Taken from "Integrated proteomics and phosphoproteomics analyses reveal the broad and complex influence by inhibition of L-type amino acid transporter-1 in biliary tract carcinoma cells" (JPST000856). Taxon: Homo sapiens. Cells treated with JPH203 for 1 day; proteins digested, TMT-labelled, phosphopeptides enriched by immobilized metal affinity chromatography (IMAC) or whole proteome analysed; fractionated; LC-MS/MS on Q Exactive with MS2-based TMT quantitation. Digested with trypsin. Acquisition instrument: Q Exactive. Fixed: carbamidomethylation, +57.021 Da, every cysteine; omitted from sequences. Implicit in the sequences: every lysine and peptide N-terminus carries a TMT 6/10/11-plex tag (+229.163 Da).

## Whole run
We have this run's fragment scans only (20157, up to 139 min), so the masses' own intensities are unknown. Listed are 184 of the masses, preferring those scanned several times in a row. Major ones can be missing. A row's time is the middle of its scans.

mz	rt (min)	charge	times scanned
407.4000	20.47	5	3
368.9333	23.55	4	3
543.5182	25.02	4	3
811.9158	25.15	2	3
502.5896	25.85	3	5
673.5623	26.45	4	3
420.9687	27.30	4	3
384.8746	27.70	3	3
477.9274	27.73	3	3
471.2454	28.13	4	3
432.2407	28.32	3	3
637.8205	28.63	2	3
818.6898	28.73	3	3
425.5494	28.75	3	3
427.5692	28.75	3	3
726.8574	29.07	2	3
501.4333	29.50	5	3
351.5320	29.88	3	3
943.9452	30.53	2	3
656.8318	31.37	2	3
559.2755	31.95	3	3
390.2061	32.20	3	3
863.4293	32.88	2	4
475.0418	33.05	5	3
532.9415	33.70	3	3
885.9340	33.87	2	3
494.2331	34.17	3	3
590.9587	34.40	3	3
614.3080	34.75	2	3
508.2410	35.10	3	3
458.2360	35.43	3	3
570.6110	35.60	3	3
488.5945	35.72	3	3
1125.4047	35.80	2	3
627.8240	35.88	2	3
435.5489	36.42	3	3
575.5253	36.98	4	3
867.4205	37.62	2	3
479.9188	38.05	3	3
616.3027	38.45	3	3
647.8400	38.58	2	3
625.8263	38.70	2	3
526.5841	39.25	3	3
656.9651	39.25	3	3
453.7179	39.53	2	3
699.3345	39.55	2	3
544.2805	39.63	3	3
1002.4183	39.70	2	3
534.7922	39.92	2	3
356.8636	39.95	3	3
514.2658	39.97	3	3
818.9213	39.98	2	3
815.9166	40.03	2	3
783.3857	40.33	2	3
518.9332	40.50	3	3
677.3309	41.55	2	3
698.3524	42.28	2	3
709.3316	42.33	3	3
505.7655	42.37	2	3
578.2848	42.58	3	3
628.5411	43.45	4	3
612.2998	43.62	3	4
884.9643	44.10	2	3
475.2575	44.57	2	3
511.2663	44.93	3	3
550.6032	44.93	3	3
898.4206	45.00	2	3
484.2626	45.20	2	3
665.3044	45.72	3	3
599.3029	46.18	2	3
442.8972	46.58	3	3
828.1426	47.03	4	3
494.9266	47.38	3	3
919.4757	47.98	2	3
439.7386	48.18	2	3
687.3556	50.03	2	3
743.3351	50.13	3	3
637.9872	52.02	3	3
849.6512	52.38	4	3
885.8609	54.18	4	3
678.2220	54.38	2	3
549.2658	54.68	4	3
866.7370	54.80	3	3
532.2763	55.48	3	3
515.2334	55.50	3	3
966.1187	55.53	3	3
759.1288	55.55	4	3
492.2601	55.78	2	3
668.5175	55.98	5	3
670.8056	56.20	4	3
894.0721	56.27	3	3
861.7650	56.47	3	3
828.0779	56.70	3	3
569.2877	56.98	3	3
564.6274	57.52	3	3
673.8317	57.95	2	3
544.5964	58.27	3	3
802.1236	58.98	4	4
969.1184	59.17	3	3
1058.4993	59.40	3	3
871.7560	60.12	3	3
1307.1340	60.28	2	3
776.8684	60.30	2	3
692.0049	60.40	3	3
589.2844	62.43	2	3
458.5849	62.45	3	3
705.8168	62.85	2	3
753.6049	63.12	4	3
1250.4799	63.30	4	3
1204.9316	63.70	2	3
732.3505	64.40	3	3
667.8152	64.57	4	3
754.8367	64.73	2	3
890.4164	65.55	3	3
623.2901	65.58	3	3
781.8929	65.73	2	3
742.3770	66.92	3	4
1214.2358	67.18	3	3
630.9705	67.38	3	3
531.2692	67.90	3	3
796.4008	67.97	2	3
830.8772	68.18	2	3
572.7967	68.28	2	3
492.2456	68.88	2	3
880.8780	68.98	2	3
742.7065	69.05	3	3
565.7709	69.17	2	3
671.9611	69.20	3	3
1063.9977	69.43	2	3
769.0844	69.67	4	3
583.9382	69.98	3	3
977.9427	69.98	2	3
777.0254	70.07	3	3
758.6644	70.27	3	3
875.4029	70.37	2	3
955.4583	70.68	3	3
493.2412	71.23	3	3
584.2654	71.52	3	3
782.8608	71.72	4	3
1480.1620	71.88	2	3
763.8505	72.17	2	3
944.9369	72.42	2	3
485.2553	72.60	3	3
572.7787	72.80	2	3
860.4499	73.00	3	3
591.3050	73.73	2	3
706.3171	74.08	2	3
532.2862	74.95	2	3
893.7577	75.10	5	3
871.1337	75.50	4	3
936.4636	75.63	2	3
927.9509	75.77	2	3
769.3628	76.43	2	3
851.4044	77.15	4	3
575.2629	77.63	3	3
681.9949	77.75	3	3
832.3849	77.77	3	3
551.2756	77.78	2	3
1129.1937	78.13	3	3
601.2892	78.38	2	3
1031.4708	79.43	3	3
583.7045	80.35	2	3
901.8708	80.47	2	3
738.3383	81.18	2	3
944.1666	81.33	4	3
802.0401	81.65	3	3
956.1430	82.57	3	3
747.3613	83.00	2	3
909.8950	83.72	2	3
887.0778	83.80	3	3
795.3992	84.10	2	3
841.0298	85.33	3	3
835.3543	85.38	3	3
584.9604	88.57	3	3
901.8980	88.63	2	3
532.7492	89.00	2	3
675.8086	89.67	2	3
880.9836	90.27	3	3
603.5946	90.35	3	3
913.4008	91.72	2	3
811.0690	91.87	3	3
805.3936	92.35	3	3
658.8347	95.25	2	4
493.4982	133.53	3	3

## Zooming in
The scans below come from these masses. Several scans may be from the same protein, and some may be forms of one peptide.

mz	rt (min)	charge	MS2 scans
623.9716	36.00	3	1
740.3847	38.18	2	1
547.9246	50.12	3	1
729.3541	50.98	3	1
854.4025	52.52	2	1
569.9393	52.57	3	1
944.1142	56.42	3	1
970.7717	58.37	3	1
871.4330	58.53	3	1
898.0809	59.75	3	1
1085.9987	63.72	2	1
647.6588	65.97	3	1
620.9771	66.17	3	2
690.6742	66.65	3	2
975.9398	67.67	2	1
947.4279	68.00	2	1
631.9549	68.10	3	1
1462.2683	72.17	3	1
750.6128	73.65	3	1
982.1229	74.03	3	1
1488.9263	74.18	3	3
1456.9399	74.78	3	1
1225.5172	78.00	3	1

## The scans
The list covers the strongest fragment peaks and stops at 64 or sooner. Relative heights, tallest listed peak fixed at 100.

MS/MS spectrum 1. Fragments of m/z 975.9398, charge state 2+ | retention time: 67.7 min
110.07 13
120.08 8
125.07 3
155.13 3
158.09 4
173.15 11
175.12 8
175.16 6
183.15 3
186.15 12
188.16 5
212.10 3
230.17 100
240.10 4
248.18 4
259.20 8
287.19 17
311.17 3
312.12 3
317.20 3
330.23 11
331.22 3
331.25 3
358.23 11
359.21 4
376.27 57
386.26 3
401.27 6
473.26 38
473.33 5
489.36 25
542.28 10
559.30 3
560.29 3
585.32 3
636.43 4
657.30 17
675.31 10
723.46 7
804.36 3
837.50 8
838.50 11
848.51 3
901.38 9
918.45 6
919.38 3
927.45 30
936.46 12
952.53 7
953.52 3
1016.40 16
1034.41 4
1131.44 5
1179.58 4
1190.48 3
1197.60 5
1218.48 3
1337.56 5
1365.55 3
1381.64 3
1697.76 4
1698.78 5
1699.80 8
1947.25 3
Annotation: 120.08 is immonium F | 230.17 is cleaved tag | 259.20 is a(1) | 287.19 is b(1) | 330.23 is a(2) | 358.23 is b(2) | 376.27 is y(1) | 473.26 is b(3) | 489.36 is y(2) | 542.28 is b(4)-H3PO4 | 636.43 is y(3) | 657.30 is b(5)-H3PO4 | 723.46 is y(4) | 837.50 is y(5) | 901.38 is b(7)-H3PO4 | 952.53 is y(6) | 1016.40 is b(8)-H3PO4 | 1179.58 is y(8)-NH3
What it could be:
#1 GADS[+79.9663]DEDDNSFLK, 98%

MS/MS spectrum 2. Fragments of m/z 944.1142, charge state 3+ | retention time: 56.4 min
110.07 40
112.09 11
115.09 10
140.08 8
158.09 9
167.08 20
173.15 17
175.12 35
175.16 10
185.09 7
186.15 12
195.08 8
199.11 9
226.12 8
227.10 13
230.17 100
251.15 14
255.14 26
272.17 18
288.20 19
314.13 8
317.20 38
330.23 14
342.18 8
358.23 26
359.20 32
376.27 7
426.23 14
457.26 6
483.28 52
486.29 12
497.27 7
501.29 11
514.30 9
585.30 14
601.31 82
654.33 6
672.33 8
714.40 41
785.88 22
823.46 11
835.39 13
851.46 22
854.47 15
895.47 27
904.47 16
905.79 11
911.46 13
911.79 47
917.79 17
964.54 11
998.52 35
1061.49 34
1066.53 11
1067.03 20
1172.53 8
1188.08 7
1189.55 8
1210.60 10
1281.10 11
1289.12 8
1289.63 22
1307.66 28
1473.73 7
Annotation: 110.07 is immonium H | 112.09 is immonium R-NH3 | 158.09 is y(1)-NH3 | 167.08 is int SP-H2O | 175.12 is y(1) | 185.09 is int SP | 199.11 is int PE-CO | 226.12 is int PQ | 227.10 is int PE | 230.17 is cleaved tag | 251.15 is int LH | 255.14 is y(2)-NH3 | 272.17 is y(2) | 314.13 is int SPE | 330.23 is a(1) | 342.18 is y(3)-NH3 | 358.23 is b(1) | 359.20 is y(3) | 426.23 is b(5)(2+) | 486.29 is b(2) | 585.30 is y(5) | 601.31 is b(3) | 672.33 is y(6) | 714.40 is b(4) | 785.88 is y(13)(2+) | 823.46 is a(5) | 835.39 is y(7) | 851.46 is b(5) | 911.46 is prec-H3PO4(3+) | 964.54 is b(6) | 1061.49 is y(9) | 1066.53 is y(18)-H3PO4(2+) | 1067.03 is y(18)-H3PO4(2+) iso1 | 1172.53 is y(10)-NH3 | 1189.55 is y(10)
What it could be:
#1 QQDLHLES[+79.9663]PQRQPEYSPESPR, 99%

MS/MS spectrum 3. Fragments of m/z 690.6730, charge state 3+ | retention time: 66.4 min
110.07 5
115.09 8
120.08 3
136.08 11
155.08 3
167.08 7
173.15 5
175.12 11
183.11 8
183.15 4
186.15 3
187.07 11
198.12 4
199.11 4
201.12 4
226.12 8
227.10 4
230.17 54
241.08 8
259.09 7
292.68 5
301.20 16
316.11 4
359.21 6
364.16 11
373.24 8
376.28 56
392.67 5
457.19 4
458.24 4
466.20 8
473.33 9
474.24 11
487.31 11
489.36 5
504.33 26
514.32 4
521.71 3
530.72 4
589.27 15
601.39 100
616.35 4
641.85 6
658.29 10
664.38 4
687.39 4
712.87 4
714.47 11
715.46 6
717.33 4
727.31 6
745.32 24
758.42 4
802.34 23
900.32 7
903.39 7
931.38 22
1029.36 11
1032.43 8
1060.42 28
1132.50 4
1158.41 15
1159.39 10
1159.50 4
Annotation: 187.07 is int GE | 198.12 is int PQ-CO | 226.12 is int PQ | 230.17 is cleaved tag | 241.08 is int EE-H2O | 259.09 is int EE | 292.68 is y(3)-NH3(2+) | 301.20 is y(3)(2+) | 316.11 is int GEE | 359.21 is b(1) | 376.28 is y(1) | 474.24 is b(2) | 487.31 is y(2)-NH3 | 504.33 is y(2) | 589.27 is b(3) | 601.39 is y(3) | 658.29 is b(4)-H3PO4 | 714.47 is y(4) | 745.32 is b(5)-H3PO4 | 802.34 is b(6)-H3PO4 | 900.32 is b(6) | 931.38 is b(7)-H3PO4 | 1029.36 is b(7) | 1060.42 is b(8)-H3PO4 | 1158.41 is b(8) | 1159.50 is b(9)-H3PO4
What it could be:
#1 EDDS[+79.9663]SGEEVVIPQK, 75%
#2 EDDSS[+79.9663]GEEVVIPQK, 25%
The doubt is over which residue is modified.

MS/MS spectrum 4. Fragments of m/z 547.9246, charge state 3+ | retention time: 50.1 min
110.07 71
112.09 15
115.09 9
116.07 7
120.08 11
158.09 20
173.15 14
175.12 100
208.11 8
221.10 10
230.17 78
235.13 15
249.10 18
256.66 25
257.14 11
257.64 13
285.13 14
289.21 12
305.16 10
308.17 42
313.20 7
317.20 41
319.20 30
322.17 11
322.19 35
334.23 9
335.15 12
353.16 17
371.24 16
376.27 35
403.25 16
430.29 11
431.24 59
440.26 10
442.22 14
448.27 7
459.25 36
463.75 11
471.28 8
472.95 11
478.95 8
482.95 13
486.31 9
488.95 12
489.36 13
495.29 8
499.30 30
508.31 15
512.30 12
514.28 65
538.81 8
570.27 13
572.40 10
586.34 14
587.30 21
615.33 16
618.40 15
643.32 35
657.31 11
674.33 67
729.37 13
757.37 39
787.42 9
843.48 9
Annotation: 110.07 is immonium H | 112.09 is immonium R-NH3 | 120.08 is immonium F | 158.09 is y(1)-NH3 | 175.12 is y(1) | 230.17 is cleaved tag | 257.14 is int HF-CO | 285.13 is int HF | 289.21 is a(1) | 305.16 is y(2)-NH3 | 317.20 is b(1) | 322.19 is y(2) | 335.15 is int SQH-H2O | 353.16 is int SQH | 403.25 is a(2) | 431.24 is b(2) | 442.22 is y(3)-NH3 | 459.25 is y(3) | 514.28 is b(3)-H3PO4 | 570.27 is y(4)-NH3 | 587.30 is y(4) | 643.32 is b(4)-H3PO4 | 657.31 is y(5)-NH3 | 674.33 is y(5) | 757.37 is b(5)-H3PO4 | 787.42 is y(6)
What it could be:
#1 SNT[+79.9663]ENLSQHFR, 99%

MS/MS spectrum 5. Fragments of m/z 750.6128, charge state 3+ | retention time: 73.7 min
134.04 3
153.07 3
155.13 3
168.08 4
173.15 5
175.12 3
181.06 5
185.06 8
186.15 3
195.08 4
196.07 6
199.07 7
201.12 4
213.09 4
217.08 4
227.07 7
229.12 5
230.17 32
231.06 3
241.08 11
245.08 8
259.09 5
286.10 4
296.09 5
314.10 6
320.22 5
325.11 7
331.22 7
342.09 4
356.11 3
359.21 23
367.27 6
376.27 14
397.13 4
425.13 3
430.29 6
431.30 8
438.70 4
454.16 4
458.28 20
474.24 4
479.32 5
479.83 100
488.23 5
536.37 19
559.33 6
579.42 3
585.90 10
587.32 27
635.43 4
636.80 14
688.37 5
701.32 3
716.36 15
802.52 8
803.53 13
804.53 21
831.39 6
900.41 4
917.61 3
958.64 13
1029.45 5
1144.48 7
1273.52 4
Annotation: no ion series assigned
What it could be: none found

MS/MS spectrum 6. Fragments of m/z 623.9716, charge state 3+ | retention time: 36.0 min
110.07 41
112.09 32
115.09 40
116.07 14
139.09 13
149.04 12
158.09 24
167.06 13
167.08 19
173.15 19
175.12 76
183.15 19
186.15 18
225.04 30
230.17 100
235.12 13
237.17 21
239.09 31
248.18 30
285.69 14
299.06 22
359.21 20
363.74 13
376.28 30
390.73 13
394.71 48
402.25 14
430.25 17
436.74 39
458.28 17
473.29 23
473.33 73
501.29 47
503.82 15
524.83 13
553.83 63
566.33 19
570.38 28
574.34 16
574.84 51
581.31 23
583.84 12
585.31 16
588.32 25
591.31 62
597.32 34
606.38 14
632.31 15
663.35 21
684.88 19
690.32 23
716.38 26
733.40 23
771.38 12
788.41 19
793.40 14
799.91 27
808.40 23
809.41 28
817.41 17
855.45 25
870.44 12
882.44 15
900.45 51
Annotation: 112.09 is immonium R-NH3 | 158.09 is y(1)-NH3 | 175.12 is y(1) | 230.17 is cleaved tag | 359.21 is b(1) | 402.25 is a(2) | 430.25 is b(2) | 436.74 is b(6)(2+) | 473.29 is a(3) | 501.29 is b(3) | 588.32 is b(4) | 591.31 is prec-H3PO4(3+) | 663.35 is b(11)-H3PO4(2+) | 690.32 is y(7)-H3PO4 | 716.38 is b(5) | 855.45 is b(6)-NH3 | 900.45 is y(9)-H3PO4
What it could be:
#1 EAASQRPLSSS[+79.9663]ASNR, 55%
#2 EAASQRPLSS[+79.9663]SASNR, 25%
#3 EAASQRPLS[+79.9663]SSASNR, 15%
The doubt is over which residue is modified.

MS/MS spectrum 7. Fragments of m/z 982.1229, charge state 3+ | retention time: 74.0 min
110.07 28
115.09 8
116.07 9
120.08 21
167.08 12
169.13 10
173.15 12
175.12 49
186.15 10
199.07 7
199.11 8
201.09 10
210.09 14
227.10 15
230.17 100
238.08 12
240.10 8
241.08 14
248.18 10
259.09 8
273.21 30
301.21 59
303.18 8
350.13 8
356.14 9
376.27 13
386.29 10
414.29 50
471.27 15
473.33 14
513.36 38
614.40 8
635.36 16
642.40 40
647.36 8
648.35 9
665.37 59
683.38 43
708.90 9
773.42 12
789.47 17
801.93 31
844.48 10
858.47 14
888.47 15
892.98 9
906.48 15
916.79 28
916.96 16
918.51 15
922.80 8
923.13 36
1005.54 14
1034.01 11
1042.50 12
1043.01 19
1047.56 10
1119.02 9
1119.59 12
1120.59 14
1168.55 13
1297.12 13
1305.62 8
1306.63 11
Annotation: 120.08 is immonium F | 175.12 is y(1) | 199.11 is int PE-CO | 227.10 is int PE | 230.17 is cleaved tag | 241.08 is int EE-H2O | 259.09 is int EE | 273.21 is a(1) | 301.21 is b(1) | 303.18 is y(2) | 356.14 is int PEE | 386.29 is a(2) | 414.29 is b(2) | 471.27 is y(4)-H2O | 513.36 is b(3) | 614.40 is a(4) | 642.40 is b(4) | 665.37 is y(6)-H2O | 683.38 is y(6) | 789.47 is b(5) | 906.48 is y(9)-H3PO4 | 918.51 is b(6) | 1005.54 is b(7) | 1119.59 is b(8) | 1120.59 is b(8) iso1
What it could be:
#1 ALVEFESNPEET[+79.9663]REPGS[+79.9663]PPSVQR, 40%
#2 ALVEFESNPEET[+79.9663]REPGSPPS[+79.9663]VQR, 35%
#3 ALVEFESNPEETREPGS[+79.9663]PPS[+79.9663]VQR, 10%
The doubt is over which residue is modified.

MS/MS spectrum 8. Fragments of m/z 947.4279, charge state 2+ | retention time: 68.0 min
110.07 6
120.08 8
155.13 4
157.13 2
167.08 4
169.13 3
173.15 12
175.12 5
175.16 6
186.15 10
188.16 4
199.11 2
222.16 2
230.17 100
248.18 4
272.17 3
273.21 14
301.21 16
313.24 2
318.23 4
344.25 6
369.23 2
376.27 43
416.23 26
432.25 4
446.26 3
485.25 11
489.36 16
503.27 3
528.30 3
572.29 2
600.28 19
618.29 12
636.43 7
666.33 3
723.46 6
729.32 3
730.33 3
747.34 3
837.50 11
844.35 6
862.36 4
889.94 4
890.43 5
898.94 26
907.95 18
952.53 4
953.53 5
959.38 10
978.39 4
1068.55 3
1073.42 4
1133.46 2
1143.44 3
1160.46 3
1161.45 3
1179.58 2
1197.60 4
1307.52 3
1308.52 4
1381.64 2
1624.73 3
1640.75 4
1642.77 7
Compared with scan 1, the neutral mass is about 57.02 Da lighter. Recurring here: scan 1's y(1), y(2), y(3), y(4), y(5) and y(6). Shifted by that mass: scan 1's b(2) to 301.21 (b(1) here), b(3) to 416.23 (b(2) here).
Annotation: 120.08 is immonium F | 230.17 is cleaved tag | 273.21 is a(1) | 301.21 is b(1) | 376.27 is y(1) | 416.23 is b(2) | 485.25 is b(3)-H3PO4 | 489.36 is y(2) | 600.28 is b(4)-H3PO4 | 636.43 is y(3) | 723.46 is y(4) | 729.32 is b(5)-H3PO4 | 837.50 is y(5) | 844.35 is b(6)-H3PO4 | 952.53 is y(6) | 953.53 is y(6) iso1 | 959.38 is b(7)-H3PO4 | 1073.42 is b(8)-H3PO4 | 1160.46 is b(9)-H3PO4 | 1307.52 is b(10)-H3PO4 | 1308.52 is b(10)-H3PO4 iso1
What it could be:
#1 ADS[+79.9663]DEDDNSFLK, 99%

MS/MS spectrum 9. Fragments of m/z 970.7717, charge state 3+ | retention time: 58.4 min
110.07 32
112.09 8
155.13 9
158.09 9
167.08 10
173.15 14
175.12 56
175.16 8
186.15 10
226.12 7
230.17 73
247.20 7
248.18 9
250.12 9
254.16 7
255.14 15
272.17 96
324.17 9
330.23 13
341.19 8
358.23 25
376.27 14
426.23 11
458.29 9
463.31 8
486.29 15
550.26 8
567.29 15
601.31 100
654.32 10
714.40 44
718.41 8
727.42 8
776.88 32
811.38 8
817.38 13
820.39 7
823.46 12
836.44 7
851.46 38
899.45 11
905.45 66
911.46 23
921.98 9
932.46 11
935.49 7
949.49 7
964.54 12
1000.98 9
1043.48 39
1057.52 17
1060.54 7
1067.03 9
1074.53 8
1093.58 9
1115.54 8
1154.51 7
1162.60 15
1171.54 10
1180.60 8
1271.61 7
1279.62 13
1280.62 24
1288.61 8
Relative to scan 2, this peptide measures about 79.97 Da heavier. Recurring here: scan 2's b(2), b(3), b(4), b(5), b(5)(2+), b(6), y(1) and y(2).
Annotation: 110.07 is immonium H | 112.09 is immonium R-NH3 | 158.09 is y(1)-NH3 | 175.12 is y(1) | 226.12 is int PQ | 230.17 is cleaved tag | 254.16 is y(2)-H2O | 255.14 is y(2)-NH3 | 272.17 is y(2) | 330.23 is a(1) | 341.19 is y(3)-H3PO4 | 358.23 is b(1) | 426.23 is b(5)(2+) | 458.29 is a(2) | 486.29 is b(2) | 567.29 is y(5)-H3PO4 | 601.31 is b(3) | 654.32 is y(6)-H3PO4 | 714.40 is b(4) | 776.88 is y(13)-H3PO4(2+) | 817.38 is y(7)-H3PO4 | 823.46 is a(5) | 836.44 is b(12)-H3PO4(2+) | 851.46 is b(5) | 949.49 is b(14)-H3PO4(2+) | 964.54 is b(6) | 1043.48 is y(9)-H3PO4 | 1074.53 is b(16)-H3PO4(2+) | 1093.58 is b(7) | 1162.60 is b(8)-H3PO4 | 1171.54 is y(10)-H3PO4
What it could be:
#1 QQDLHLES[+79.9663]PQRQPEYSPES[+79.9663]PR, 99%

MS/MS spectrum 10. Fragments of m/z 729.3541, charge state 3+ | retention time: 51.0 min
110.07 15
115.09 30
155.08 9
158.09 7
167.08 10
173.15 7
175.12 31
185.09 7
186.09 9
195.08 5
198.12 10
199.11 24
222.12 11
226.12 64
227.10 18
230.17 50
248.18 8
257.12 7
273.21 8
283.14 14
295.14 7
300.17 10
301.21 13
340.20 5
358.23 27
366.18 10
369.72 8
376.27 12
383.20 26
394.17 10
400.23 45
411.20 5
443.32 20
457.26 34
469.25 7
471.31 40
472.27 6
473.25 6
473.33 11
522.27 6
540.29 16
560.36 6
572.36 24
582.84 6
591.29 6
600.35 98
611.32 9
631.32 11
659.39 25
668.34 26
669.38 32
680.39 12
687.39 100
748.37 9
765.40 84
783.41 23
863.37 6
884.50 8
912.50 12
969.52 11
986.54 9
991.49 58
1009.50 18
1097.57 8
Annotation: 155.08 is int PG | 158.09 is y(1)-NH3 | 167.08 is int SP-H2O | 175.12 is y(1) | 185.09 is int SP | 186.09 is int QG | 198.12 is int PQ-CO | 199.11 is int PE-CO | 226.12 is int PQ | 227.10 is int PE | 230.17 is cleaved tag | 273.21 is a(1) | 283.14 is int PQG | 301.21 is b(1) | 358.23 is b(2) | 383.20 is y(3)-NH3 | 400.23 is y(3) | 411.20 is int PQGQ | 443.32 is a(3) | 469.25 is y(4)-H3PO4 | 471.31 is b(3) | 540.29 is y(5)-H3PO4 | 572.36 is a(4) | 600.35 is b(4) | 611.32 is y(6)-H3PO4 | 659.39 is a(5) | 668.34 is y(7)-H3PO4 | 669.38 is b(5)-H2O | 687.39 is b(5) | 765.40 is y(8)-H3PO4 | 863.37 is y(8) | 884.50 is a(7) | 912.50 is b(7) | 969.52 is b(8) | 991.49 is y(10)-H3PO4 | 1097.57 is b(9)
What it could be:
#1 AGLESPQGQPEPGAAS[+79.9663]PQR, 99%

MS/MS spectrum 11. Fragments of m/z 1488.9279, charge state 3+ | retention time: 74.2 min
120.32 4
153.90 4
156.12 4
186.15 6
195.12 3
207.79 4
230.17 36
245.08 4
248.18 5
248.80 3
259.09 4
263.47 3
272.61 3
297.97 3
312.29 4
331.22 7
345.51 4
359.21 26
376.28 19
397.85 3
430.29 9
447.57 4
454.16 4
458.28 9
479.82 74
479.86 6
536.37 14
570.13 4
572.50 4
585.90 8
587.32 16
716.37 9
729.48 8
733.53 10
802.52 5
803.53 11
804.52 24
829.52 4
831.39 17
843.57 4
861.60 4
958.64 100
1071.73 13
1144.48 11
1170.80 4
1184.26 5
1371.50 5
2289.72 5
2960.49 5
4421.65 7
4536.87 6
Annotation: 230.17 is cleaved tag | 245.08 is int ED | 259.09 is int EE | 331.22 is a(1) | 359.21 is b(1) | 376.28 is y(1) | 430.29 is a(2) | 458.28 is b(2) | 479.82 is y(4)(2+) | 536.37 is y(5)(2+) | 585.90 is y(6)(2+) | 587.32 is b(3) | 716.37 is b(4) | 733.53 is y(2) | 831.39 is b(5) | 861.60 is y(3) | 958.64 is y(4) | 1071.73 is y(5) | 1144.48 is b(8)-H3PO4 | 1170.80 is y(6) | 1371.50 is b(9)
What it could be:
#1 EVEEDS[+79.9663]EDEEM[+15.9949]S[+79.9663]EDEEDDS[+79.9663]S[+79.9663]GEEVVIPQKK, 85%
#2 anything else, 15%

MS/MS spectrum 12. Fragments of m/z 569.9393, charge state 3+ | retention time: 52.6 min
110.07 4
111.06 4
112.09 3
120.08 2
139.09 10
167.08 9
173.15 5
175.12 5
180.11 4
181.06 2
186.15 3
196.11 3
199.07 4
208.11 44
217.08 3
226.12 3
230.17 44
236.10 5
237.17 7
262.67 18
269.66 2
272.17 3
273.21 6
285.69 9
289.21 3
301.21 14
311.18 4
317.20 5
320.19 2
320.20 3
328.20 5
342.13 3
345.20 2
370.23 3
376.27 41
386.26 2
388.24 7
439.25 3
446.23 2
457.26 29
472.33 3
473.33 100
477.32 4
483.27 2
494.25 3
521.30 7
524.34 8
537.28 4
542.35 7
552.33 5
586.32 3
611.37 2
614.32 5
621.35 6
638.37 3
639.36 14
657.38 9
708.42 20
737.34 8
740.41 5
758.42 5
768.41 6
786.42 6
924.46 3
Annotation: 199.07 is int SE-H2O | 217.08 is int SE | 230.17 is cleaved tag | 237.17 is y(2)(2+) | 273.21 is a(1) | 285.69 is y(3)(2+) | 301.21 is b(1) | 320.20 is y(4)-H3PO4(2+) | 370.23 is b(2)-H2O | 376.27 is y(1) | 388.24 is b(2) | 457.26 is b(3)-H3PO4 | 473.33 is y(2) | 537.28 is prec-H3PO4(3+) | 657.38 is b(5)-H3PO4 | 737.34 is b(5)-H2O | 786.42 is b(6)-H3PO4
What it could be:
#1 ASS[+79.9663]LSESS[+79.9663]PPK, 75%
#2 ASSLS[+79.9663]ESS[+79.9663]PPK, 15%
#3 ASS[+79.9663]LSES[+79.9663]SPPK, 5%
The doubt is over which residue is modified.

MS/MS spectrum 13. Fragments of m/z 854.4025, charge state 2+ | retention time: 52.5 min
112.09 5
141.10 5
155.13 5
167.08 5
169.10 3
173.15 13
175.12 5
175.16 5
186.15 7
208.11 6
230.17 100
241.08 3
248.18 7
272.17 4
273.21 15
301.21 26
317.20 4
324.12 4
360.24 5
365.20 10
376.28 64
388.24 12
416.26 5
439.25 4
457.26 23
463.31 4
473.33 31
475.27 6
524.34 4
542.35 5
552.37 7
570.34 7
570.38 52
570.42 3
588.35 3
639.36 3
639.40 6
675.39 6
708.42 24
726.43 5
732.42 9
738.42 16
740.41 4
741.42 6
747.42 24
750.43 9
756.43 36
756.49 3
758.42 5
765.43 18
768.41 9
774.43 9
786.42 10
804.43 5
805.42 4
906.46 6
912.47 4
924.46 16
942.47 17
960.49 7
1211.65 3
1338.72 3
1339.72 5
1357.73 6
Annotation: 230.17 is cleaved tag | 273.21 is a(1) | 301.21 is b(1) | 360.24 is a(2) | 376.28 is y(1) | 388.24 is b(2) | 457.26 is b(3)-H2O | 473.33 is y(2) | 475.27 is b(3) | 552.37 is y(3)-H2O | 570.34 is b(4)-H2O | 570.38 is y(3) | 588.35 is b(4) | 639.40 is y(4)-H3PO4 | 675.39 is b(5) | 786.42 is b(6)-H2O | 804.43 is b(6) | 805.42 is prec-H3PO4(2+)
What it could be:
#1 ASSLSES[+79.9663]S[+79.9663]PPK, 90%
#2 ASSLS[+79.9663]ESS[+79.9663]PPK, 10%
The doubt is over which residue is modified.

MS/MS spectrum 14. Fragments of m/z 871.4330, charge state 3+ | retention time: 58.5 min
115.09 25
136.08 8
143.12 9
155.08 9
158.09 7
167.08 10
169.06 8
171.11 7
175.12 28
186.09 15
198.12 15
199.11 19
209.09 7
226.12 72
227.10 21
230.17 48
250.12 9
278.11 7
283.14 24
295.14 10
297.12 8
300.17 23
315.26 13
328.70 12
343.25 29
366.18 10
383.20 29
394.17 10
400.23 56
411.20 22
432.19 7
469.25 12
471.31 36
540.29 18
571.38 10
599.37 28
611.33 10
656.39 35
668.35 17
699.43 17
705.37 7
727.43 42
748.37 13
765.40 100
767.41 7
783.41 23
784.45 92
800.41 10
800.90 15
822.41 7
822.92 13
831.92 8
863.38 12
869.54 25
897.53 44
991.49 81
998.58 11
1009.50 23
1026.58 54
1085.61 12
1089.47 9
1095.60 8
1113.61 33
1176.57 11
Compared with scan 10, the neutral mass is about 426.24 Da heavier. The peaks in common include scan 10's y(1), y(3) and y(8). Moved by the same mass: that scan's b(1) to 727.43 (b(5) here), b(2) to 784.45 (b(6) here), b(3) to 897.53 (b(7) here), b(4) to 1026.58 (b(8) here), b(5) to 1113.61 (b(9) here).
Annotation: 143.12 is int GL-CO | 155.08 is int PG | 158.09 is y(1)-NH3 | 171.11 is int GL | 175.12 is y(1) | 186.09 is int QG | 198.12 is int PQ-CO | 199.11 is int PE-CO | 209.09 is int PE-H2O | 226.12 is int PQ | 227.10 is int PE | 230.17 is cleaved tag | 283.14 is int PQG | 315.26 is a(1) | 343.25 is b(1) | 383.20 is y(3)-NH3 | 400.23 is y(3) | 411.20 is int PQGQ | 432.19 is y(8)(2+) | 469.25 is y(4)-H3PO4 | 471.31 is b(2) | 540.29 is y(5)-H3PO4 | 571.38 is a(3) | 599.37 is b(3) | 611.33 is y(6)-H3PO4 | 656.39 is b(4) | 668.35 is y(7)-H3PO4 | 699.43 is a(5) | 727.43 is b(5) | 765.40 is y(8)-H3PO4 | 784.45 is b(6) | 863.38 is y(8) | 869.54 is a(7) | 897.53 is b(7) | 991.49 is y(10)-H3PO4 | 998.58 is a(8) | 1026.58 is b(8) | 1085.61 is a(9) | 1089.47 is y(10) | 1095.60 is b(9)-H2O | 1113.61 is b(9) | 1176.57 is y(12)-H3PO4
What it could be:
#1 LQQGAGLESPQGQPEPGAAS[+79.9663]PQR, 90%

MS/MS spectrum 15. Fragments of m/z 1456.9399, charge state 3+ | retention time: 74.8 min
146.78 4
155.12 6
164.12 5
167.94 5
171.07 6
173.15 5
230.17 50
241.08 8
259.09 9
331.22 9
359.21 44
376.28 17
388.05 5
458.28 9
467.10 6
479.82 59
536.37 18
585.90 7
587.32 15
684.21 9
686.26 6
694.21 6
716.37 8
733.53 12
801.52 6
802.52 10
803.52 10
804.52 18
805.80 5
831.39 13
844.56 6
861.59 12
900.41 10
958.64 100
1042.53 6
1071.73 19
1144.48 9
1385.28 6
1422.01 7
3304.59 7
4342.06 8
Annotation: 230.17 is cleaved tag | 241.08 is int EE-H2O | 259.09 is int EE | 331.22 is a(1) | 359.21 is b(1) | 376.28 is y(1) | 458.28 is b(2) | 479.82 is y(4)(2+) | 536.37 is y(5)(2+) | 585.90 is y(6)(2+) | 587.32 is b(3) | 716.37 is b(4) | 733.53 is y(2) | 831.39 is b(5) | 844.56 is y(3)-NH3 | 861.59 is y(3) | 900.41 is b(6)-H3PO4 | 958.64 is y(4) | 1071.73 is y(5) | 1144.48 is b(8)-H3PO4
What it could be:
#1 EVEEDS[+79.9663]EDEEMS[+79.9663]EDEEDDS[+79.9663]SGEEVVIPQKK, 35%
#2 EVEEDS[+79.9663]EDEEMS[+79.9663]EDEEDDSS[+79.9663]GEEVVIPQKK, 30%
#3 EVEEDS[+79.9663]EDEEMSEDEEDDS[+79.9663]S[+79.9663]GEEVVIPQKK, 25%
The doubt is over which residue is modified.

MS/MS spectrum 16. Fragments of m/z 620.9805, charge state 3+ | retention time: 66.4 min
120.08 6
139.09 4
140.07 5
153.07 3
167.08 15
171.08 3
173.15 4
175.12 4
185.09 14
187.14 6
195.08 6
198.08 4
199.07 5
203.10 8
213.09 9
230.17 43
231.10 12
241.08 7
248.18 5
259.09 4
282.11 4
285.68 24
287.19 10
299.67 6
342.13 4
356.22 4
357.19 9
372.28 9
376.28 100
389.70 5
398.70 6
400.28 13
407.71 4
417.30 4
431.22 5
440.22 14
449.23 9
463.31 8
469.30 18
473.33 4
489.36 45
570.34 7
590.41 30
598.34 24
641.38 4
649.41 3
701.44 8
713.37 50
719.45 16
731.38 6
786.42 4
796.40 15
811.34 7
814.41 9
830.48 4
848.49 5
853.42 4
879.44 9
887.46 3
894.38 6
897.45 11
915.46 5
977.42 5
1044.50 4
Annotation: 185.09 is int TT-H2O | 203.10 is int TT | 213.09 is int TE-H2O | 230.17 is cleaved tag | 231.10 is int TE | 241.08 is int EE-H2O | 259.09 is int EE | 287.19 is b(1) | 372.28 is a(2) | 376.28 is y(1) | 400.28 is b(2) | 469.30 is b(3)-H3PO4 | 489.36 is y(2) | 590.41 is y(3) | 598.34 is b(4)-H3PO4 | 701.44 is y(4)-H2O | 713.37 is b(5)-H3PO4 | 719.45 is y(4) | 811.34 is b(5) | 814.41 is b(6)-H3PO4 | 830.48 is y(5)-H2O | 848.49 is y(5) | 894.38 is b(6)-H2O | 915.46 is b(7)-H3PO4 | 1044.50 is b(8)-H3PO4
What it could be:
#1 GLS[+79.9663]EDTTEETLK, 99%

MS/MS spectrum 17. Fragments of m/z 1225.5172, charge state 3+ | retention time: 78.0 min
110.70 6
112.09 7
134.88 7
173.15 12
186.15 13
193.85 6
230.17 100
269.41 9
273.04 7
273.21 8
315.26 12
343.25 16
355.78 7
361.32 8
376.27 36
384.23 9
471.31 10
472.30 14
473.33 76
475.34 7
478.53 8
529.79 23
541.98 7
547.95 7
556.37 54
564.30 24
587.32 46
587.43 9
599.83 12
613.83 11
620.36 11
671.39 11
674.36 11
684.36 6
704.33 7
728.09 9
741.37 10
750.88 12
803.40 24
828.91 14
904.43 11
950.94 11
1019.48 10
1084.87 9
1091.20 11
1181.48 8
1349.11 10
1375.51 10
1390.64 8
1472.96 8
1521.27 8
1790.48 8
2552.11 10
Annotation: no ion series assigned
What it could be: no confident match

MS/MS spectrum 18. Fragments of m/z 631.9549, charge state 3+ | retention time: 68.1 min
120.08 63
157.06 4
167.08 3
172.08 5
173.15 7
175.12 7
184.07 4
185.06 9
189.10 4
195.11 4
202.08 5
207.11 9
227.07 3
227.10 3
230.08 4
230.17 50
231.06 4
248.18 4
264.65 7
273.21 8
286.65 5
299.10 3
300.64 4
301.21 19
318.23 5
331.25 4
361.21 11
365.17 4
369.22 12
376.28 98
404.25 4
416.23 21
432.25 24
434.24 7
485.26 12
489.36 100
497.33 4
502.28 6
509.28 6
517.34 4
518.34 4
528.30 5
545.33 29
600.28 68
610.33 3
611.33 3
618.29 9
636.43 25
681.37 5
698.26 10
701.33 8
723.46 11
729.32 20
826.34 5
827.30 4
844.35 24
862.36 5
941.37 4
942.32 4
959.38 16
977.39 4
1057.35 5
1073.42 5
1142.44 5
Same neutral mass as scan 8, at another charge and at about the same time. The peaks in common include scan 8's b(1), b(2), y(1), y(2), y(3) and y(4).
Annotation: 120.08 is immonium F | 184.07 is int NS-H2O | 202.08 is int NS | 230.08 is int DN | 230.17 is cleaved tag | 231.06 is int DD | 273.21 is a(1) | 301.21 is b(1) | 376.28 is y(1) | 416.23 is b(2) | 485.26 is b(3)-H3PO4 | 489.36 is y(2) | 600.28 is b(4)-H3PO4 | 636.43 is y(3) | 698.26 is b(4) | 723.46 is y(4) | 729.32 is b(5)-H3PO4 | 827.30 is b(5) | 844.35 is b(6)-H3PO4 | 942.32 is b(6) | 959.38 is b(7)-H3PO4 | 1057.35 is b(7) | 1073.42 is b(8)-H3PO4
What it could be:
#1 ADS[+79.9663]DEDDNSFLK, 99%

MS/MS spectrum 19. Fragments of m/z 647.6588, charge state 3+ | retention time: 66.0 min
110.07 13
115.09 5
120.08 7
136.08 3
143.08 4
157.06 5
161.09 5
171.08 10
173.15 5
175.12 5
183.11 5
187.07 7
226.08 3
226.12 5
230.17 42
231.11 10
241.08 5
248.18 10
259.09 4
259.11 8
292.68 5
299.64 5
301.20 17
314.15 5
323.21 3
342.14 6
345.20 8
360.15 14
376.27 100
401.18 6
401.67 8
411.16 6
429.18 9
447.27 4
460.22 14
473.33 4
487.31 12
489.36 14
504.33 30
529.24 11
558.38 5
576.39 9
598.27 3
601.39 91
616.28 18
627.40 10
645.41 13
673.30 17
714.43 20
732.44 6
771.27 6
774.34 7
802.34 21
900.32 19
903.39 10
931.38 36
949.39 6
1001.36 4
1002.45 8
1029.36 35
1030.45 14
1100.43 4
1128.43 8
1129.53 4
Annotation: 187.07 is int GE | 226.12 is int PQ | 230.17 is cleaved tag | 241.08 is int EE-H2O | 259.09 is int EE | 292.68 is y(3)-NH3(2+) | 301.20 is y(3)(2+) | 345.20 is b(1) | 376.27 is y(1) | 460.22 is b(2) | 487.31 is y(2)-NH3 | 504.33 is y(2) | 529.24 is b(3)-H3PO4 | 601.39 is y(3) | 616.28 is b(4)-H3PO4 | 673.30 is b(5)-H3PO4 | 771.27 is b(5) | 802.34 is b(6)-H3PO4 | 900.32 is b(6) | 931.38 is b(7)-H3PO4 | 1001.36 is a(7) | 1029.36 is b(7) | 1030.45 is b(8)-H3PO4 | 1100.43 is a(8) | 1128.43 is b(8)
What it could be:
#1 DDS[+79.9663]SGEEVVIPQK, 75%
#2 DDSS[+79.9663]GEEVVIPQK, 20%
The doubt is over which residue is modified.

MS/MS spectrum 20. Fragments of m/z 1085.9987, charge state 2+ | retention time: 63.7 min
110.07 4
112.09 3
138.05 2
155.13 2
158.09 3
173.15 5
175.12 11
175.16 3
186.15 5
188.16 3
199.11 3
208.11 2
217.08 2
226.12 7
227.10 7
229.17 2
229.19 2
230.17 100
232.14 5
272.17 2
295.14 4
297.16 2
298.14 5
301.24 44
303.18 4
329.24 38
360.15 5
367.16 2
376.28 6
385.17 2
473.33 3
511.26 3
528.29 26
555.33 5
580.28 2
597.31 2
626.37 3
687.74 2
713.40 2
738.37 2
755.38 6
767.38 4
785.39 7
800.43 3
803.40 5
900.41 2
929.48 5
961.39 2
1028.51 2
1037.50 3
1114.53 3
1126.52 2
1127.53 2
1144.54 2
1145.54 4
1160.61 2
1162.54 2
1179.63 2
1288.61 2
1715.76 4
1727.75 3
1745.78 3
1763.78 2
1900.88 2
Annotation: 112.09 is immonium R-NH3 | 158.09 is y(1)-NH3 | 175.12 is y(1) | 199.11 is int PE-CO | 217.08 is int SE | 226.12 is int PQ | 227.10 is int PE | 230.17 is cleaved tag | 232.14 is y(2) | 297.16 is int PQA | 298.14 is int PEA | 301.24 is a(1) | 303.18 is y(3) | 329.24 is b(1) | 360.15 is int PFD | 385.17 is int PEAS | 511.26 is y(5)-NH3 | 528.29 is y(5) | 555.33 is b(3) | 597.31 is y(6)-H3PO4 | 626.37 is b(4) | 713.40 is b(5) | 785.39 is y(8)-H3PO4 | 800.43 is b(6) | 900.41 is y(9)-H3PO4 | 929.48 is b(7) | 1144.54 is y(11)-H3PO4 | 1288.61 is b(10)
What it could be:
#1 VPEASSEPFDTSS[+79.9663]PQAGR, 90%

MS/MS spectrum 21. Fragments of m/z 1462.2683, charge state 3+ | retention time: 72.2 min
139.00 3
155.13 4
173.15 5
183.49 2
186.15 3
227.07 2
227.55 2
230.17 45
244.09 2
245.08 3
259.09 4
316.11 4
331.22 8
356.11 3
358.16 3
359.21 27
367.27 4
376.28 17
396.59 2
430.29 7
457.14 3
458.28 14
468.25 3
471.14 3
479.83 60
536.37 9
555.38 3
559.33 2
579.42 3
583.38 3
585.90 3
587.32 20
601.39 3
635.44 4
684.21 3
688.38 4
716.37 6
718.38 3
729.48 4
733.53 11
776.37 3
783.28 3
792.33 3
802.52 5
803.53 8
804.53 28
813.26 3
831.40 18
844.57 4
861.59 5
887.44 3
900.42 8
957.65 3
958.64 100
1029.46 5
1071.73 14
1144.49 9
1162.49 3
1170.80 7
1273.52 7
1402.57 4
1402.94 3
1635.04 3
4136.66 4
Annotation: 227.07 is int ED-H2O | 230.17 is cleaved tag | 245.08 is int ED | 259.09 is int EE | 316.11 is int GEE | 331.22 is a(1) | 358.16 is int VEE | 359.21 is b(1) | 367.27 is y(2)(2+) | 376.28 is y(1) | 430.29 is a(2) | 458.28 is b(2) | 479.83 is y(4)(2+) | 536.37 is y(5)(2+) | 559.33 is a(3) | 583.38 is int PQK | 585.90 is y(6)(2+) | 587.32 is b(3) | 635.44 is y(7)(2+) | 688.38 is a(4) | 716.37 is b(4) | 733.53 is y(2) | 831.40 is b(5) | 844.57 is y(3)-NH3 | 861.59 is y(3) | 900.42 is b(6)-H3PO4 | 958.64 is y(4) | 1029.46 is b(7)-H3PO4 | 1071.73 is y(5) | 1144.49 is b(8)-H3PO4 | 1170.80 is y(6) | 1273.52 is b(9)-H3PO4 | 1402.57 is b(10)-H3PO4
What it could be:
#1 EVEEDS[+79.9663]EDEEM[+15.9949]S[+79.9663]EDEEDDS[+79.9663]SGEEVVIPQKK, 40%
#2 EVEEDS[+79.9663]EDEEM[+15.9949]S[+79.9663]EDEEDDSS[+79.9663]GEEVVIPQKK, 30%
#3 EVEEDS[+79.9663]EDEEM[+15.9949]SEDEEDDS[+79.9663]S[+79.9663]GEEVVIPQKK, 25%
The doubt is over which residue is modified.

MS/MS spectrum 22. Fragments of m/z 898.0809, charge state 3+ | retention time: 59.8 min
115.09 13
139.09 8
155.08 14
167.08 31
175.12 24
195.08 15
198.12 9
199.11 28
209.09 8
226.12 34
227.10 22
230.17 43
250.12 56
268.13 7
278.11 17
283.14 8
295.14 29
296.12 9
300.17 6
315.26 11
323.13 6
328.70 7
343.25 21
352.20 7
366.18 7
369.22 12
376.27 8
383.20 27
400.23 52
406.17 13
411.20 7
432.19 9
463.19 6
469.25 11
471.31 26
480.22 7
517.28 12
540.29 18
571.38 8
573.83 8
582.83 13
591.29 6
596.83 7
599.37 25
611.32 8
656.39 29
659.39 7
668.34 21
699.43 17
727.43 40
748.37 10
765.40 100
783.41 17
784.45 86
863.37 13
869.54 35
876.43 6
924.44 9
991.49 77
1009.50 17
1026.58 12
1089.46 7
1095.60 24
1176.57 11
Relative to scan 14, the neutral mass is about 79.94 Da heavier. Shared peaks include that scan's b(5), b(6), b(8), y(1), y(3), y(8), y(8)(2+) and y(10).
Annotation: 155.08 is int PG | 175.12 is y(1) | 198.12 is int PQ-CO | 199.11 is int PE-CO | 209.09 is int PE-H2O | 226.12 is int PQ | 227.10 is int PE | 230.17 is cleaved tag | 283.14 is int PQG | 315.26 is a(1) | 343.25 is b(1) | 383.20 is y(3)-NH3 | 400.23 is y(3) | 411.20 is int PQGQ | 432.19 is y(8)(2+) | 469.25 is y(4)-H3PO4 | 471.31 is b(2) | 540.29 is y(5)-H3PO4 | 571.38 is a(3) | 599.37 is b(3) | 611.32 is y(6)-H3PO4 | 656.39 is b(4) | 668.34 is y(7)-H3PO4 | 699.43 is a(5) | 727.43 is b(5) | 765.40 is y(8)-H3PO4 | 784.45 is b(6) | 863.37 is y(8) | 991.49 is y(10)-H3PO4 | 1026.58 is b(8) | 1089.46 is y(10) | 1095.60 is b(9)-H3PO4
What it could be:
#1 LQQGAGLES[+79.9663]PQGQPEPGAAS[+79.9663]PQR, 99%

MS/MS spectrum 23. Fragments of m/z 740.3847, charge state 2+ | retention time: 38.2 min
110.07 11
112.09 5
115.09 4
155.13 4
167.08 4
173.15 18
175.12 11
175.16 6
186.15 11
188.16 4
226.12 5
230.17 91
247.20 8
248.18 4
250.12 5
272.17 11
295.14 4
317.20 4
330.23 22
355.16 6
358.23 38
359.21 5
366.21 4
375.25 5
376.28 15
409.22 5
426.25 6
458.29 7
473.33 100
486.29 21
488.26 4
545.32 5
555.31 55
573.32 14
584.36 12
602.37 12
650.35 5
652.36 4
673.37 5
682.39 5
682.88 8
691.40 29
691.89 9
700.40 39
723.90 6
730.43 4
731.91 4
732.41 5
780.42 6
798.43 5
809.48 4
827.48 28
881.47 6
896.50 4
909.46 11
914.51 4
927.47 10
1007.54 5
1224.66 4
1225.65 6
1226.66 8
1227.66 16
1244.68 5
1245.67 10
Annotation: 226.12 is int PQ | 230.17 is cleaved tag | 330.23 is a(1) | 355.16 is int PQE | 358.23 is b(1) | 376.28 is y(1) | 458.29 is a(2) | 473.33 is y(2) | 486.29 is b(2) | 555.31 is b(3)-H3PO4 | 584.36 is y(3)-H2O | 602.37 is y(3) | 652.36 is b(4)-H3PO4 | 691.40 is prec-H3PO4(2+) | 730.43 is y(4) | 780.42 is b(5)-H3PO4 | 809.48 is y(5)-H2O | 827.48 is y(5) | 896.50 is y(6)-H3PO4 | 909.46 is b(6)-H3PO4
What it could be:
#1 QQS[+79.9663]PQEPK, 99%

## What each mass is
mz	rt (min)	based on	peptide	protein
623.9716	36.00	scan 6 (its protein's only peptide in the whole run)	EAASQRPLSSS[+79.9663]ASNR (site uncertain)	HECTD1 (rests on one peptide)
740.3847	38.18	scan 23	QQS[+79.9663]PQEPK	LIMA1
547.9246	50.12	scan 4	SNT[+79.9663]ENLSQHFR	LIMA1
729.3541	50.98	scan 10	AGLESPQGQPEPGAAS[+79.9663]PQR	CCDC86
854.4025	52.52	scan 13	ASSLSES[+79.9663]S[+79.9663]PPK (site uncertain)	LIMA1
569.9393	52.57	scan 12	ASS[+79.9663]LSESS[+79.9663]PPK (site uncertain)	LIMA1
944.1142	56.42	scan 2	QQDLHLES[+79.9663]PQRQPEYSPESPR	CCDC86
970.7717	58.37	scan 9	QQDLHLES[+79.9663]PQRQPEYSPES[+79.9663]PR	CCDC86
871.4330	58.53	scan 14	LQQGAGLESPQGQPEPGAAS[+79.9663]PQR	CCDC86
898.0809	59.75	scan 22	LQQGAGLES[+79.9663]PQGQPEPGAAS[+79.9663]PQR	CCDC86
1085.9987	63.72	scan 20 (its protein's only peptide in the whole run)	VPEASSEPFDTSS[+79.9663]PQAGR	ZHX3 (rests on one peptide)
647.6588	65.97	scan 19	DDS[+79.9663]SGEEVVIPQK (site uncertain)	NCL
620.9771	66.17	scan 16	GLS[+79.9663]EDTTEETLK	NCL
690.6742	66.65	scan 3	EDDS[+79.9663]SGEEVVIPQK (site uncertain)	NCL
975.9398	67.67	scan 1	GADS[+79.9663]DEDDNSFLK	LIMA1
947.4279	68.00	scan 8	ADS[+79.9663]DEDDNSFLK	LIMA1
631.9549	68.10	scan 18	ADS[+79.9663]DEDDNSFLK	LIMA1
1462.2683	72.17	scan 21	EVEEDS[+79.9663]EDEEM[+15.9949]S[+79.9663]EDEEDDS[+79.9663]SGEEVVIPQKK (site uncertain)	NCL
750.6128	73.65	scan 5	no label	-
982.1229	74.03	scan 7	ALVEFESNPEET[+79.9663]REPGS[+79.9663]PPSVQR (site uncertain)	CCDC86
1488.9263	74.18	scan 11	EVEEDS[+79.9663]EDEEM[+15.9949]S[+79.9663]EDEEDDS[+79.9663]S[+79.9663]GEEVVIPQKK	NCL
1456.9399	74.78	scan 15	EVEEDS[+79.9663]EDEEMS[+79.9663]EDEEDDS[+79.9663]SGEEVVIPQKK (site uncertain)	NCL
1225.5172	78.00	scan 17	no label	-

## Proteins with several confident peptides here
- Scans 1, 4, 8, 12, 13, 18 and 23: 5 peptides of LIM domain and actin-binding protein 1 (LIMA1, Q9UHB6). These scans cover residues 55-65, 367-377 and 683-703 of its 759 residues.
- Scans 2, 7, 9, 10, 14 and 22: 4 peptides of Coiled-coil domain-containing protein 86 (CCDC86, Q9H6F5). These scans cover residues 31-53 and 72-115 of its 360 residues.
- Scans 3, 11, 15, 16, 19 and 21: 4 peptides of Nucleolin (NCL, P19338). These scans cover residues 23-52 and 578-589 of its 710 residues.